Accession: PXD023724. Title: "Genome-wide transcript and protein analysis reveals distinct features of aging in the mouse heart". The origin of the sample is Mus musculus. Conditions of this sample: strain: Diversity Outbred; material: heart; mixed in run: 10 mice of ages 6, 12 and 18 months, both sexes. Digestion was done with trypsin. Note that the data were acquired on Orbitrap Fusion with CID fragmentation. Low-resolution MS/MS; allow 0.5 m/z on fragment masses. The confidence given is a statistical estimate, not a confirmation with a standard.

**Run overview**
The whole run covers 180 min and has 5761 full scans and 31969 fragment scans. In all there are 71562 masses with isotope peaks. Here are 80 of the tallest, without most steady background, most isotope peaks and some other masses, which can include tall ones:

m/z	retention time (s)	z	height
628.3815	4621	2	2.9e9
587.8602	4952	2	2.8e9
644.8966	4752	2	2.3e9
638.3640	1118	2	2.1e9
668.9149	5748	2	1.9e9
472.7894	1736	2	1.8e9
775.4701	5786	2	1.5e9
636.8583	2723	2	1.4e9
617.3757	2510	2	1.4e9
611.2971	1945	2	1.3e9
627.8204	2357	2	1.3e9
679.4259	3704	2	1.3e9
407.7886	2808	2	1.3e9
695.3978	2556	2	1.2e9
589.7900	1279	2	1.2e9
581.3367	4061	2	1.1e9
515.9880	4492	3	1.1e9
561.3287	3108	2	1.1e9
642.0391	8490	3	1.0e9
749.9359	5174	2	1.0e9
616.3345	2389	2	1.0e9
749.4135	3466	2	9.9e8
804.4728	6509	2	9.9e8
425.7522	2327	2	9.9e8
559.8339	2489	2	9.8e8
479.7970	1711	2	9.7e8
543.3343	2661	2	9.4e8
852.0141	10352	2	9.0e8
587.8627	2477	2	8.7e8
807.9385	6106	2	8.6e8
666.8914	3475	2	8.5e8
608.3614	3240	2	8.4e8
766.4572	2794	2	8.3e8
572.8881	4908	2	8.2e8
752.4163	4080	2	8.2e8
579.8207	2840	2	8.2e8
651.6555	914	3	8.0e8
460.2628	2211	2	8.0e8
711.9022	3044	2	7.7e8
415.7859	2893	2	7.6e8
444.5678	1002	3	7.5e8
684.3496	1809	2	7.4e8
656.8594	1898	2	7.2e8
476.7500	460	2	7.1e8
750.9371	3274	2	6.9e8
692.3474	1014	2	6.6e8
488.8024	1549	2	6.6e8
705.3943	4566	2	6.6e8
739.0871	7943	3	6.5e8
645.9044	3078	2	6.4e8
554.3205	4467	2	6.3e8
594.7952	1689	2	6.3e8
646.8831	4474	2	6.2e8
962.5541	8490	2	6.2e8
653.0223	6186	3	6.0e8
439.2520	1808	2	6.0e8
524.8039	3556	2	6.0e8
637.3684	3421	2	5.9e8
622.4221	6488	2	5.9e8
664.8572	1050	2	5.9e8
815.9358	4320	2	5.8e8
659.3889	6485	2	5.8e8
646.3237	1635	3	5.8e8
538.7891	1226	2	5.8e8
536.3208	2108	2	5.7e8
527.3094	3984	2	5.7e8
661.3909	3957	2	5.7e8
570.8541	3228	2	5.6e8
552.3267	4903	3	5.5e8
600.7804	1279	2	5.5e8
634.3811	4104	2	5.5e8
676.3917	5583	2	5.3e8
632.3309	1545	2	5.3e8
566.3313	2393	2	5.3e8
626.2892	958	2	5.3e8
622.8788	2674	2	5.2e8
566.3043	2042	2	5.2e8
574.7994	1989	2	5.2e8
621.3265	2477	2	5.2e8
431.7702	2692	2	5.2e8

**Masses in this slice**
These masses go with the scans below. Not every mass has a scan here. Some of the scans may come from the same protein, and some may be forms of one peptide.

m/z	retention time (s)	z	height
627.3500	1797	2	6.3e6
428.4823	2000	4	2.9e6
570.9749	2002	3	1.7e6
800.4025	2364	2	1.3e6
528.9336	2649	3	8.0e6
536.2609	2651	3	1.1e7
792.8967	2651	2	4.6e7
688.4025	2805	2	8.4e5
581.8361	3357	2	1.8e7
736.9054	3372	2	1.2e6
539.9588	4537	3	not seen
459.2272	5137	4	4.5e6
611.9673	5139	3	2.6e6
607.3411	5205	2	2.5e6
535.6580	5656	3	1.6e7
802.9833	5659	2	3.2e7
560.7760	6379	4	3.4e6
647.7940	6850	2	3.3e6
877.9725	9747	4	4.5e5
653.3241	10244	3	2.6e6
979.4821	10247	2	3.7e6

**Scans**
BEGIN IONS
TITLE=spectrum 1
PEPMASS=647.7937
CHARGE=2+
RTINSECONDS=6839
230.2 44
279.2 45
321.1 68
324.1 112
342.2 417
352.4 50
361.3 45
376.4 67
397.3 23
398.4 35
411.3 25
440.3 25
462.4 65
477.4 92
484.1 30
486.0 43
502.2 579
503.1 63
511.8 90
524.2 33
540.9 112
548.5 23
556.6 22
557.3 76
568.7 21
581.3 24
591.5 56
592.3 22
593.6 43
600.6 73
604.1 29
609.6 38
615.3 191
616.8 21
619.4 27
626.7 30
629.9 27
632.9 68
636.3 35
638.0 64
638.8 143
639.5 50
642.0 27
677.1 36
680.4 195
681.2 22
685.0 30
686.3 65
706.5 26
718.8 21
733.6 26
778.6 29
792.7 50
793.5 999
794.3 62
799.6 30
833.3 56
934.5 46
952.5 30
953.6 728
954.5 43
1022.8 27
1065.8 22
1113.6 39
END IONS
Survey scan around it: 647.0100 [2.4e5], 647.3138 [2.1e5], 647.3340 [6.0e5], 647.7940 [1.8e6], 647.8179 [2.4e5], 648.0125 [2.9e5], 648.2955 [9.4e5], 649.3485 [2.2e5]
Peptide: (tmt)-MTFALC(cam)C(cam)Y 0.99
Source protein: Mitochondrial pyruvate carrier 1 (Mpc1, P63030)
Assigned peaks: 324.1: y2-18, 342.2: y2, 361.3: b1, 462.4: b2, 502.2: y3, 503.1: y3 iso1, 581.3: a3, 615.3: y4, 638.8: precursor-18(2+), 680.4: b4, 686.3: y5, 793.5: b5, 794.3: b5 iso1, 934.5: y7, 953.6: b6, 954.5: b6 iso1, 1113.6: b7

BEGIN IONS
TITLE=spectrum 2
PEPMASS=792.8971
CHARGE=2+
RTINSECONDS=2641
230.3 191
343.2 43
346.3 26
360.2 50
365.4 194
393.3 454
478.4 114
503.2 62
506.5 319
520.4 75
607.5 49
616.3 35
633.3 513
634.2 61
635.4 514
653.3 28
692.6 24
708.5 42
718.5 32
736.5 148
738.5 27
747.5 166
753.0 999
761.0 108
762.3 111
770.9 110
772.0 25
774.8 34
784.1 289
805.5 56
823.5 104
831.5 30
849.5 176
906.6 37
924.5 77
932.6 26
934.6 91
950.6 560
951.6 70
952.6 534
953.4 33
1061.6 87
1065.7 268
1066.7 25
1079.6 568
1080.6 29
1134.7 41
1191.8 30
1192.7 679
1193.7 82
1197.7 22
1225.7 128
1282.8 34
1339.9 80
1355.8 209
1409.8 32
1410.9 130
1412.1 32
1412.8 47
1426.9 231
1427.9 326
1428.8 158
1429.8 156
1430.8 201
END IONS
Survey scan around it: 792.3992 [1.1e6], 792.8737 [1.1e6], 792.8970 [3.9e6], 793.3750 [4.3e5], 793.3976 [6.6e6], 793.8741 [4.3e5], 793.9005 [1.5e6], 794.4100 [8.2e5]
Peptide: (tmt)-YIETSELC(cam)GGAR 0.99
Source protein: Dynamin-1-like protein (Dnm1l, Q8K1M6)
Assigned peaks: 343.2: y4-17, 360.2: y4, 365.4: a1, 393.3: b1, 478.4: a2, 503.2: y5-17, 506.5: b2, 520.4: y5, 607.5: a3, 633.3: y6, 634.2: y6 iso1, 635.4: b3, 708.5: a4, 718.5: b4-18, 736.5: b4, 784.1: precursor-18(2+), 805.5: b5-18, 823.5: b5, 831.5: y8-18, 849.5: y8, 924.5: a6, 932.6: y9-18, 934.6: b6-18, 950.6: y9, 951.6: y9 iso1, 952.6: b6, 953.4: b6 iso1, 1061.6: y10-18, 1065.7: b7, 1066.7: b7 iso1, 1079.6: y10, 1080.6: y10 iso1, 1192.7: y11, 1193.7: y11 iso1, 1197.7: a8, 1225.7: b8, 1282.8: b9, 1339.9: b10, 1410.9: b11

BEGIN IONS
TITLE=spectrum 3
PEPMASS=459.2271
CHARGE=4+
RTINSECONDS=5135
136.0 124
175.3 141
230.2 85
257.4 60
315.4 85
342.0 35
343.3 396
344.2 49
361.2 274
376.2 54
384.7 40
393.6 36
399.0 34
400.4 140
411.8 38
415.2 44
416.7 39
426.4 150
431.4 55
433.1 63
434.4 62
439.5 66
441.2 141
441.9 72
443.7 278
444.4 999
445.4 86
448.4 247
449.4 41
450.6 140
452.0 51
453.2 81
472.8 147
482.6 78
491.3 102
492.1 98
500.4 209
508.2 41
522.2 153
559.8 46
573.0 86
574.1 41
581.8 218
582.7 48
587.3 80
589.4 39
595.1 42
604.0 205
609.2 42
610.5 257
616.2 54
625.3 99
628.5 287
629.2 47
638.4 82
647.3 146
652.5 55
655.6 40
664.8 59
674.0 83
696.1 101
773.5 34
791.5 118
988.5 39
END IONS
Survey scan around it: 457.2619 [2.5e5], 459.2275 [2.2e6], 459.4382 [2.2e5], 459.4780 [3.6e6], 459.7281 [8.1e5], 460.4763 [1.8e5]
Peptide: (tmt)-ITPSYVAFTPEGER with a calcium ion in place of two protons (+37.947 Da); the site is not settled 0.90
Source protein: Endoplasmic reticulum chaperone BiP (Hspa5, P20029)
Assigned peaks: 136.0: immonium Y, 175.3: y1, 315.4: a1, 343.3: b1, 426.4: b2-18, 444.4: b2, 445.4: b2 iso1, 472.8: y8(2+), 522.2: y9(2+), 604.0: y10(2+), 610.5: b4-18, 625.3: y5, 628.5: b4, 638.4: y11-18(2+), 647.3: y11(2+), 696.1: y12(2+), 773.5: b5-18, 791.5: b5

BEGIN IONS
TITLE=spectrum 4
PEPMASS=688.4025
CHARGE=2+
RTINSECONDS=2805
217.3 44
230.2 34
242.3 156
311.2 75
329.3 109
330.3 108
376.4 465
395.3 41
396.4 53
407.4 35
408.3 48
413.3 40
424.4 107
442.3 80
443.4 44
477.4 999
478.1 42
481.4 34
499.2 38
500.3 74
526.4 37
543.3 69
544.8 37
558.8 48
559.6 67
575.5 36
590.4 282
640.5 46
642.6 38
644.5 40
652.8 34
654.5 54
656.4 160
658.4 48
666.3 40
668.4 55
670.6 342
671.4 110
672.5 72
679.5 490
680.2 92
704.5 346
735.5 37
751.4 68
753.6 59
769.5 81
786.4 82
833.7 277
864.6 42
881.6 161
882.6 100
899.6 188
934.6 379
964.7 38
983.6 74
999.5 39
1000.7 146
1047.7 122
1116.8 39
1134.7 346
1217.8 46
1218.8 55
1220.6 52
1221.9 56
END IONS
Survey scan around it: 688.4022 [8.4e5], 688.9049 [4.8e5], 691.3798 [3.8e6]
Peptide: LQSLTENLTK(tmt) 0.99
Source protein: Desmoplakin (Dsp, E9Q557)
Assigned peaks: 242.3: b2, 311.2: b3-18, 329.3: b3, 376.4: y1, 424.4: b4-18, 442.3: b4, 477.4: y2, 526.4: b5-17, 543.3: b5, 590.4: y3, 644.5: a6, 654.5: b6-18, 672.5: b6, 679.5: precursor-18(2+), 704.5: y4, 769.5: b7-17, 786.4: b7, 833.7: y5, 881.6: b8-18, 899.6: b8, 934.6: y6, 983.6: b9-17, 1000.7: b9, 1047.7: y7, 1116.8: y8-18, 1134.7: y8

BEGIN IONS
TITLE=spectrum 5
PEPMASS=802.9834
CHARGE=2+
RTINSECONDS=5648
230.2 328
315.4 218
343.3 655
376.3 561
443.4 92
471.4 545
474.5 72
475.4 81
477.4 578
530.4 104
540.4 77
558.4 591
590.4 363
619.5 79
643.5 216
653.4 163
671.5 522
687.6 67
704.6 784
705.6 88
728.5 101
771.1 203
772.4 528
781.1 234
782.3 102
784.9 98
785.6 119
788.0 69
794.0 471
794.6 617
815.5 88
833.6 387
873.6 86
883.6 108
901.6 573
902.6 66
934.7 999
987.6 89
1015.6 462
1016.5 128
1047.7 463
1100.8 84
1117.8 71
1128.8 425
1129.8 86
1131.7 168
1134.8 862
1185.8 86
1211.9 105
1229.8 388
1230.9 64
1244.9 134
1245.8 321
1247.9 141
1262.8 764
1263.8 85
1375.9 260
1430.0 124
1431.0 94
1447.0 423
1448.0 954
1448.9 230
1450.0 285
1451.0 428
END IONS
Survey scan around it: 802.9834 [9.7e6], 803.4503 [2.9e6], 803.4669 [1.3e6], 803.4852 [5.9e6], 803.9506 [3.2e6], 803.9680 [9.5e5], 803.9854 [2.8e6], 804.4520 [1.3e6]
Against scan 4, this peptide measures about 229.16 Da heavier. The peaks in common include that scan's y1, y2, y3, y4, y5, y6, y7 and y8. Moved by the same mass: that scan's b2 to 471.4, b3 to 558.4, b4 to 671.5, b6 to 901.6, b7 to 1015.6.
Peptide: (tmt)-LQSLTENLTK(tmt) 0.99
Source protein: Desmoplakin (Dsp, E9Q557)
Assigned peaks: 315.4: a1, 343.3: b1, 376.3: y1, 443.4: a2, 471.4: b2, 477.4: y2, 530.4: a3, 540.4: b3-18, 558.4: b3, 590.4: y3, 643.5: a4, 653.4: b4-18, 671.5: b4, 687.6: y4-17, 704.6: y4, 705.6: y4 iso1, 794.0: precursor-18(2+), 815.5: y5-18, 833.6: y5, 873.6: a6, 883.6: b6-18, 901.6: b6, 902.6: b6 iso1, 934.7: y6, 987.6: a7, 1015.6: b7, 1016.5: b7 iso1, 1047.7: y7, 1117.8: y8-17, 1128.8: b8, 1129.8: b8 iso1, 1134.8: y8, 1229.8: b9, 1230.9: b9 iso1, 1244.9: y9-18, 1262.8: y9, 1263.8: y9 iso1

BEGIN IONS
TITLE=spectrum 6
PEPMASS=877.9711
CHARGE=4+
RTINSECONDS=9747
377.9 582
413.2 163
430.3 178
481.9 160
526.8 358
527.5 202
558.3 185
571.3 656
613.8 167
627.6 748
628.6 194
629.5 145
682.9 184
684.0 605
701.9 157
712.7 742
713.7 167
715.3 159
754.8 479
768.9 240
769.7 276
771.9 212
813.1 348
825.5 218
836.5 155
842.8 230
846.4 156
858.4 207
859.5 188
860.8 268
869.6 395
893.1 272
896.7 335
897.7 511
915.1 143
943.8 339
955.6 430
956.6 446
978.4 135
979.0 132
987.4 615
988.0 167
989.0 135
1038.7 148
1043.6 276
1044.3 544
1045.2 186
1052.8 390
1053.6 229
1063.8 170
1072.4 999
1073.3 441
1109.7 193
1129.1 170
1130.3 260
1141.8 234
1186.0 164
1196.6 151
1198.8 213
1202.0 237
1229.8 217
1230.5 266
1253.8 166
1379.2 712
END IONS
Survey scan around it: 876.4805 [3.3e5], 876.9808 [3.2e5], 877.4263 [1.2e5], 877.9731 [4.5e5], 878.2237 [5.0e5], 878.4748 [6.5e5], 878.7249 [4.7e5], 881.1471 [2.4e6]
Peptide: (tmt)-VRGPDAAPFLLGLSTNELPLSGPPTGAAQPSAR + a sodium ion in place of a proton (+21.982 Da) (site open) 0.90
Source protein: Iron-sulfur cluster assembly factor IBA57, mitochondrial (Iba57, Q8CAK1)
Assigned peaks: 377.9: b5(2+), 430.3: y4, 558.3: y5, 571.3: b9(2+), 627.6: b10(2+), 684.0: b11(2+), 712.7: b12(2+), 754.8: b5, 825.5: b6, 858.4: y9, 893.1: y18(2+), 896.7: b7, 943.8: y19(2+), 955.6: y10, 987.4: y20(2+), 1052.8: y11, 1053.6: y11 iso1, 1072.4: y22(2+), 1109.7: y12, 1196.6: y13, 1253.8: b10

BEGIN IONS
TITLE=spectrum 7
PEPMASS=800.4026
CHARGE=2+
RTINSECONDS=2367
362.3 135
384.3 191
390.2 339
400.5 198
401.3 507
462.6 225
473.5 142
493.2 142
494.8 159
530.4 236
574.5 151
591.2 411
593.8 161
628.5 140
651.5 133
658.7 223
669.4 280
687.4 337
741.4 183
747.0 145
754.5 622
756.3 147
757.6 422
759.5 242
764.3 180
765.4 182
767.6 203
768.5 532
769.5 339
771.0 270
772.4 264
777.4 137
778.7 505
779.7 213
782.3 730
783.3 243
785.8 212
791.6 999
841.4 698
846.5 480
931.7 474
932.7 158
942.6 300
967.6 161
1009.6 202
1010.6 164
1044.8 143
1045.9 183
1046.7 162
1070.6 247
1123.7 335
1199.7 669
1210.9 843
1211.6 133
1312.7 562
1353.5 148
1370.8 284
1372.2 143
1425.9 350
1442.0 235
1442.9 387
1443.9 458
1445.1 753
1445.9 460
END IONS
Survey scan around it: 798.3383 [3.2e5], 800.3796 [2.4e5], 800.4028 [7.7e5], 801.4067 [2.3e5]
Peptide: (tmt)-C(cam)SNYSTQELLR 0.99
Source protein: Dynamin-1-like protein (Dnm1l, Q8K1M6)
Assigned peaks: 362.3: a1, 384.3: y3-17, 390.2: b1, 401.3: y3, 530.4: y4, 574.5: b3-17, 591.2: b3, 754.5: b4, 759.5: y6, 791.6: precursor-18(2+), 841.4: b5, 846.5: y7, 942.6: b6, 1009.6: y8, 1010.6: y8 iso1, 1070.6: b7, 1123.7: y9, 1199.7: b8, 1210.9: y10, 1312.7: b9, 1425.9: b10

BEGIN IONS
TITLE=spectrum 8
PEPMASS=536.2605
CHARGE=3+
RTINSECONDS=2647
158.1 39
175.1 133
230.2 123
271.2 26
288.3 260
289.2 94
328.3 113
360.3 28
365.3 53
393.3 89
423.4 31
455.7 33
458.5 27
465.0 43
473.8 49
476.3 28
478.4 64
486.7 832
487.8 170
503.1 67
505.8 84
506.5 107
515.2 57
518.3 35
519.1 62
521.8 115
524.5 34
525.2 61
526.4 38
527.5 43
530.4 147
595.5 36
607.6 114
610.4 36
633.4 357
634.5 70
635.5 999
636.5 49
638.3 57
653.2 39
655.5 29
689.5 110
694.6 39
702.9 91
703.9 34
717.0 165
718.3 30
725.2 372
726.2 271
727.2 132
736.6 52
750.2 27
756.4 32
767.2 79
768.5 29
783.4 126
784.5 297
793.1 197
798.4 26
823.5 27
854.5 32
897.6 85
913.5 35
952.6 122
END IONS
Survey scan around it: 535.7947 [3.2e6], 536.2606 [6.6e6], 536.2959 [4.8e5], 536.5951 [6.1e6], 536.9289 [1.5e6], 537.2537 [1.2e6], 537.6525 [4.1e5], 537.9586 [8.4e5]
Peptide: no confident match

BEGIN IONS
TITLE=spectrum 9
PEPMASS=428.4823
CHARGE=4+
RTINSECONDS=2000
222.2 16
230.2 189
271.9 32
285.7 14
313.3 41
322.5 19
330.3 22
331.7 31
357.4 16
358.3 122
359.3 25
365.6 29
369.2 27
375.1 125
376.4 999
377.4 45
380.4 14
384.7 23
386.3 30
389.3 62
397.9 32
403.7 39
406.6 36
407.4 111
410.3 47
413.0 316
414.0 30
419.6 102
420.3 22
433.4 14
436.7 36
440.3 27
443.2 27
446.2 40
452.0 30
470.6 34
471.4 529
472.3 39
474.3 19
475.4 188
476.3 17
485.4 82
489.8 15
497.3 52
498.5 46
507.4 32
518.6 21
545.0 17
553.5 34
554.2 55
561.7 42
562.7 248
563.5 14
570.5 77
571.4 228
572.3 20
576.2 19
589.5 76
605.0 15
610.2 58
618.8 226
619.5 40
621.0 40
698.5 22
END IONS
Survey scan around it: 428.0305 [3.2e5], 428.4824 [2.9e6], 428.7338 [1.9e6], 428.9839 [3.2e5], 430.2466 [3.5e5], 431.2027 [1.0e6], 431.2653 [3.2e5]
Peptide: (tmt)-QLVQEQENVK(tmt) with a calcium ion in place of two protons (+37.947 Da); the site is not settled 0.90
Source protein: Desmoplakin (Dsp, E9Q557)
Assigned peaks: 330.3: a1, 358.3: b1, 376.4: y1, 377.4: y1 iso1, 471.4: b2, 472.3: b2 iso1, 475.4: y2, 476.3: y2 iso1, 507.4: y6(2+), 570.5: b3, 571.4: y7(2+) or y3-18, 589.5: y3, 618.8: b8(2+), 698.5: b4

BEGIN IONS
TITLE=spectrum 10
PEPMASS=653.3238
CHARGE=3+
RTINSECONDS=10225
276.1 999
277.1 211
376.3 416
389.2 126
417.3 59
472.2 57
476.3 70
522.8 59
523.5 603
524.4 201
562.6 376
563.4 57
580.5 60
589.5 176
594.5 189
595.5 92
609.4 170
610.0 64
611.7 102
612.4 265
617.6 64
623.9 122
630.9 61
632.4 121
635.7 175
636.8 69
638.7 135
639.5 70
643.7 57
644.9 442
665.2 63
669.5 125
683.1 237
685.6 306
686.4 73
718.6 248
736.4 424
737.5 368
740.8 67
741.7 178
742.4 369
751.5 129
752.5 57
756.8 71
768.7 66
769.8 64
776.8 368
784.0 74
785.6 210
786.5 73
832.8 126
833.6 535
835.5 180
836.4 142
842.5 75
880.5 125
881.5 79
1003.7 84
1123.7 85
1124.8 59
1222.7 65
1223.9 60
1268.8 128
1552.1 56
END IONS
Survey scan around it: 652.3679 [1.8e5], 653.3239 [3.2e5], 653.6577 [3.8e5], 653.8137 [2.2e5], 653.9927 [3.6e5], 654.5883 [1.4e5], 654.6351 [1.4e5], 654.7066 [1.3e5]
Peptide: (tmt)-GMYGIENEVFLSLPC(cam) 0.99
Source protein: L-lactate dehydrogenase B chain (Ldhb, P16125)
Assigned peaks: 276.1: y2, 376.3: b5(2+), 389.2: y3, 476.3: y4, 562.6: b8(2+), 589.5: y5, 611.7: b9(2+), 685.6: b10(2+), 736.4: y6, 751.5: b5, 752.5: b5 iso1, 776.8: b12-18(2+), 785.6: b12(2+), 835.5: y7, 880.5: b6, 1123.7: b8, 1124.8: b8 iso1, 1222.7: b9, 1223.9: b9 iso1

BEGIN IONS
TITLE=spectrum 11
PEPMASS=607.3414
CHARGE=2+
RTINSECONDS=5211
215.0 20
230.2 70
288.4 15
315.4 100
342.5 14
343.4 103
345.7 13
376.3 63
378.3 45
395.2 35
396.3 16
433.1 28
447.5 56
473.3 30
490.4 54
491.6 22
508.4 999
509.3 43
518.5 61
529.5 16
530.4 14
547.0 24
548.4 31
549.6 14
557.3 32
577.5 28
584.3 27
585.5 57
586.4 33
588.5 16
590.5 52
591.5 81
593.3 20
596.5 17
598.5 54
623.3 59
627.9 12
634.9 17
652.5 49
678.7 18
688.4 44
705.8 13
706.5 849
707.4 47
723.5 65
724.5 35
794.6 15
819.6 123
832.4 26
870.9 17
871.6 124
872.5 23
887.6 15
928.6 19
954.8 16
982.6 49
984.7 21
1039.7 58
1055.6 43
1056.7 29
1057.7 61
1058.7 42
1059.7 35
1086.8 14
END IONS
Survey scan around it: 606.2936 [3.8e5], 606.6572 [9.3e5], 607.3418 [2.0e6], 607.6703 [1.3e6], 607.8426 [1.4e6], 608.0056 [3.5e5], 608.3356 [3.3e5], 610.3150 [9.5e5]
Peptide: (tmt)-IFTN(deam)LYGR 0.99
Source protein: NADH dehydrogenase [ubiquinone] flavoprotein 1, mitochondrial (Ndufv1, Q91YT0)
Assigned peaks: 315.4: a1, 343.4: b1, 378.3: y3-17, 395.2: y3, 490.4: b2, 491.6: b2 iso1, 508.4: y4, 509.3: y4 iso1, 591.5: b3, 598.5: precursor-18(2+), 623.3: y5, 706.5: b4, 819.6: b5, 871.6: y7, 872.5: y7 iso1, 982.6: b6, 1039.7: b7

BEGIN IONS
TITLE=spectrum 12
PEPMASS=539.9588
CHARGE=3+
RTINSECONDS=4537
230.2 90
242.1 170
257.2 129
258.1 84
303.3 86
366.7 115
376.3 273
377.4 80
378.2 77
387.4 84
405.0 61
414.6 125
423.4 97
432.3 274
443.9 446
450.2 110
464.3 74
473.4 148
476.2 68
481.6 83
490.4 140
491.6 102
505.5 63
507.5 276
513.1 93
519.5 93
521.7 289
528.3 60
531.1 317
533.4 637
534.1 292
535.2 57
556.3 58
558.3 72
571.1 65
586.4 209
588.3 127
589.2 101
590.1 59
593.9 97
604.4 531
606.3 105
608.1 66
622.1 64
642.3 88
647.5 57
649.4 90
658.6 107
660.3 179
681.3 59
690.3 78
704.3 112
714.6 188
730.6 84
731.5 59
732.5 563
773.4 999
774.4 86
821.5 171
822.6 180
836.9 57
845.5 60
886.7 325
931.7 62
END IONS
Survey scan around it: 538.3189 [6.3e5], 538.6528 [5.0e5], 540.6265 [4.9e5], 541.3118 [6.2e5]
Peptide: (tmt)-LN(deam)DSILQATEQR 0.95
Source protein: Desmoplakin (Dsp, E9Q557)
Assigned peaks: 303.3: y2, 366.7: y6(2+), 423.4: y7(2+), 432.3: y3, 443.9: b6(2+), 533.4: y4, 534.1: precursor-18(3+), 556.3: b3-17, 586.4: y5-18, 593.9: b9(2+), 604.4: y5, 649.4: b10-18(2+), 658.6: b10(2+), 660.3: b4, 732.5: y6, 773.4: b5, 774.4: b5 iso1, 845.5: y7, 886.7: b6

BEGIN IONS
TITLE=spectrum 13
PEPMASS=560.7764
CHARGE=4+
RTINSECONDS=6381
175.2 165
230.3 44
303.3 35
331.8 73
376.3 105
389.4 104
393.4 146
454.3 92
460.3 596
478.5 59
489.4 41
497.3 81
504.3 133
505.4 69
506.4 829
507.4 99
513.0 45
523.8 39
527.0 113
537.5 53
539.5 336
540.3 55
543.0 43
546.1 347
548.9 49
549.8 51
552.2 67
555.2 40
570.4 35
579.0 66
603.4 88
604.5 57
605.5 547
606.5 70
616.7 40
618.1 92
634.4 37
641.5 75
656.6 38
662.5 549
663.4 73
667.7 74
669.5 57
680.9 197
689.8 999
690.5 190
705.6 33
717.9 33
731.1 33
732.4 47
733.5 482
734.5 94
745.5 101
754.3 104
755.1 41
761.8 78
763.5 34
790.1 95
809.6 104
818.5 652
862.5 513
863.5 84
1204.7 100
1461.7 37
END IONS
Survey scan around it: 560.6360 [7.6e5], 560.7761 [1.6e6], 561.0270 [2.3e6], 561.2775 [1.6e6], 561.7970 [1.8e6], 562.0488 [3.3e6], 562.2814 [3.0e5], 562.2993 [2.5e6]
Peptide: no peptide assigned

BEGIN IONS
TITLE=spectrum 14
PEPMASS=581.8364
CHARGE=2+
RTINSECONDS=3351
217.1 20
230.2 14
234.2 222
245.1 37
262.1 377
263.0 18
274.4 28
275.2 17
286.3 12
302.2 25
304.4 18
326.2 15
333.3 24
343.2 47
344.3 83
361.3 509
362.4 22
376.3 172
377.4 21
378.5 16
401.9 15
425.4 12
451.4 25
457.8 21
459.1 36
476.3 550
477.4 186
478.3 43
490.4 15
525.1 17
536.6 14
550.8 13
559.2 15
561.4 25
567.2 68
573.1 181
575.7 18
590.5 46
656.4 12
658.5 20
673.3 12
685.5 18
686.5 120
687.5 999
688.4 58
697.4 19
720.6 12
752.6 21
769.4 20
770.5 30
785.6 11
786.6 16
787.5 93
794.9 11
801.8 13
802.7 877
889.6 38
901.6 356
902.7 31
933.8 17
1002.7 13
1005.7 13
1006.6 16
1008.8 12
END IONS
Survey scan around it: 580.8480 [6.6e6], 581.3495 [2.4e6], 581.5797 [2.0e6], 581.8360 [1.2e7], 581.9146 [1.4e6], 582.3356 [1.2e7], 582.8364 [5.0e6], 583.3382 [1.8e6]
Peptide: NFVDPITK(tmt) 0.99
Source protein: Desmoplakin (Dsp, E9Q557)
Assigned peaks: 234.2: a2, 245.1: b2-17, 262.1: b2, 333.3: a3, 343.2: b3-18, 344.3: b3-17 or y4(2+), 361.3: b3, 362.4: b3 iso1, 376.3: y1, 377.4: y1 iso1, 451.4: y6(2+), 476.3: b4, 477.4: y2, 478.3: y2 iso1, 573.1: precursor-18(2+), 590.5: y3, 686.5: b6, 687.5: y4, 688.4: y4 iso1, 769.4: b7-18, 770.5: b7-17, 787.5: b7, 802.7: y5, 901.6: y6, 902.7: y6 iso1

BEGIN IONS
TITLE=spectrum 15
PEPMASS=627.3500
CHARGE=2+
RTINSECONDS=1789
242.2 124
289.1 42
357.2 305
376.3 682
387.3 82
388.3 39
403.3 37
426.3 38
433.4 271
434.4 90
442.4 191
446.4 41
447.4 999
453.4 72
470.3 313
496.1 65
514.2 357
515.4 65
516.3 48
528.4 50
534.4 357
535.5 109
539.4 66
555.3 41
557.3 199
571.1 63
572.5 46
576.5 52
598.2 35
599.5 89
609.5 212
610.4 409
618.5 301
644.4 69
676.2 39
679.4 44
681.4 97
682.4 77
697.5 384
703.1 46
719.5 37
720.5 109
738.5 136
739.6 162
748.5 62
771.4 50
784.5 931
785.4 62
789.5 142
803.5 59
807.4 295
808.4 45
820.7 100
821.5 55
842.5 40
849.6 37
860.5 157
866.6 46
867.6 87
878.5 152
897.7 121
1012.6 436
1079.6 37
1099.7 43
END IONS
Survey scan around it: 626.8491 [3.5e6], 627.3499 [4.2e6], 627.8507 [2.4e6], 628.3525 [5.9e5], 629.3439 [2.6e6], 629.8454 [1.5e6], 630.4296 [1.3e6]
Peptide: LQDISSYAK(tmt) 0.99
Source protein: Desmoplakin (Dsp, E9Q557)
Assigned peaks: 242.2: b2, 357.2: b3, 376.3: y1, 447.4: y2, 453.4: b4-17, 470.3: b4, 539.4: b5-18, 557.3: b5, 610.4: y3, 618.5: precursor-18(2+), 644.4: b6, 679.4: y4-18, 697.5: y4, 784.5: y5, 785.4: y5 iso1, 789.5: b7-18, 807.4: b7, 808.4: b7 iso1, 860.5: b8-18, 878.5: b8, 897.7: y6, 1012.6: y7

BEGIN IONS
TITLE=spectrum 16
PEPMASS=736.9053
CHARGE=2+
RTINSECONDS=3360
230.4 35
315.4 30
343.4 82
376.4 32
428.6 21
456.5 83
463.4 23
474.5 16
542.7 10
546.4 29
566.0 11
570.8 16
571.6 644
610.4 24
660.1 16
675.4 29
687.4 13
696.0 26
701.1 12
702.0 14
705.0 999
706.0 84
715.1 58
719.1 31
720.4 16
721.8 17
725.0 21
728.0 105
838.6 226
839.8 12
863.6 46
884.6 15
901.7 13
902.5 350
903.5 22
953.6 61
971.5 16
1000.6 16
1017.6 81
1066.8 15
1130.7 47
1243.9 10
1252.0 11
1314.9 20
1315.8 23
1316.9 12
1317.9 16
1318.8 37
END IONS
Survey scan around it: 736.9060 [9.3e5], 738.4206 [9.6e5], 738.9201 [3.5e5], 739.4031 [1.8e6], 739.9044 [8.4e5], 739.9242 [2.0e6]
Peptide: (tmt)-LIN(deam)YEM(ox)SK(tmt) 0.99
Source protein: Mitochondrial pyruvate carrier 1 (Mpc1, P63030)
Assigned peaks: 315.4: a1, 343.4: b1, 376.4: y1, 428.6: a2, 456.5: b2, 463.4: y2, 571.6: b3, 610.4: y3, 728.0: precursor-18(2+), 863.6: b5, 902.5: y5, 903.5: y5 iso1, 1017.6: y6, 1130.7: y7

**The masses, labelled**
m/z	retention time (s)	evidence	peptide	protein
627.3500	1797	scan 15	LQDISSYAK(tmt)	Dsp
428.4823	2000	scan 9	(tmt)-QLVQEQENVK(tmt) + a calcium ion in place of two protons (+37.947 Da) (site open)	Dsp
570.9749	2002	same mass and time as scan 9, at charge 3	(tmt)-QLVQEQENVK(tmt) and a calcium ion in place of two protons (+37.947 Da), position not fixed by the fragments	Dsp
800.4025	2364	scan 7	(tmt)-C(cam)SNYSTQELLR	Dnm1l
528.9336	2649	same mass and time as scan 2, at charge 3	(tmt)-YIETSELC(cam)GGAR	Dnm1l
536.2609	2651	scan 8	unknown	-
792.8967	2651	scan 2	(tmt)-YIETSELC(cam)GGAR	Dnm1l
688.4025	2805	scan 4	LQSLTENLTK(tmt)	Dsp
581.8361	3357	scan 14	NFVDPITK(tmt)	Dsp
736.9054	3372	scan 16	(tmt)-LIN(deam)YEM(ox)SK(tmt)	Mpc1
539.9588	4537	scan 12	(tmt)-LN(deam)DSILQATEQR	Dsp
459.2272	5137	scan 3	(tmt)-ITPSYVAFTPEGER plus a calcium ion in place of two protons (+37.947 Da), site not determined	Hspa5
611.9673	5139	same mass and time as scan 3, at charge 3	(tmt)-ITPSYVAFTPEGER with a calcium ion in place of two protons (+37.947 Da) (unlocalised)	Hspa5
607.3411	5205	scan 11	(tmt)-IFTN(deam)LYGR	Ndufv1
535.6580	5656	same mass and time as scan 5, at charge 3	(tmt)-LQSLTENLTK(tmt)	Dsp
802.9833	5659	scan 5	(tmt)-LQSLTENLTK(tmt)	Dsp
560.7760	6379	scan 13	unknown	-
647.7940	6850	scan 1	(tmt)-MTFALC(cam)C(cam)Y	Mpc1
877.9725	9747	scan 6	(tmt)-VRGPDAAPFLLGLSTNELPLSGPPTGAAQPSAR with a sodium ion in place of a proton (+21.982 Da) (unlocalised)	Iba57
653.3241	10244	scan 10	(tmt)-GMYGIENEVFLSLPC(cam)	Ldhb
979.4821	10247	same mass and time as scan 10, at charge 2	(tmt)-GMYGIENEVFLSLPC(cam)	Ldhb

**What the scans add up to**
- Scans 1 and 16: 2 peptides of Mitochondrial pyruvate carrier 1 (Mpc1, P63030). These scans cover residues 55-62 and 98-105 of its 109 residues.
- Scans 2 and 7: 2 peptides of Dynamin-1-like protein (Dnm1l, Q8K1M6). These scans cover residues 354-365 and 446-456 of its 736 residues.
- Scans 4, 5, 9, 12, 14 and 15: 5 peptides of Desmoplakin (Dsp, E9Q557). These scans cover residues 1268-1279, 1679-1688, 1718-1727, 2183-2190 and 2776-2784 of its 2883 residues.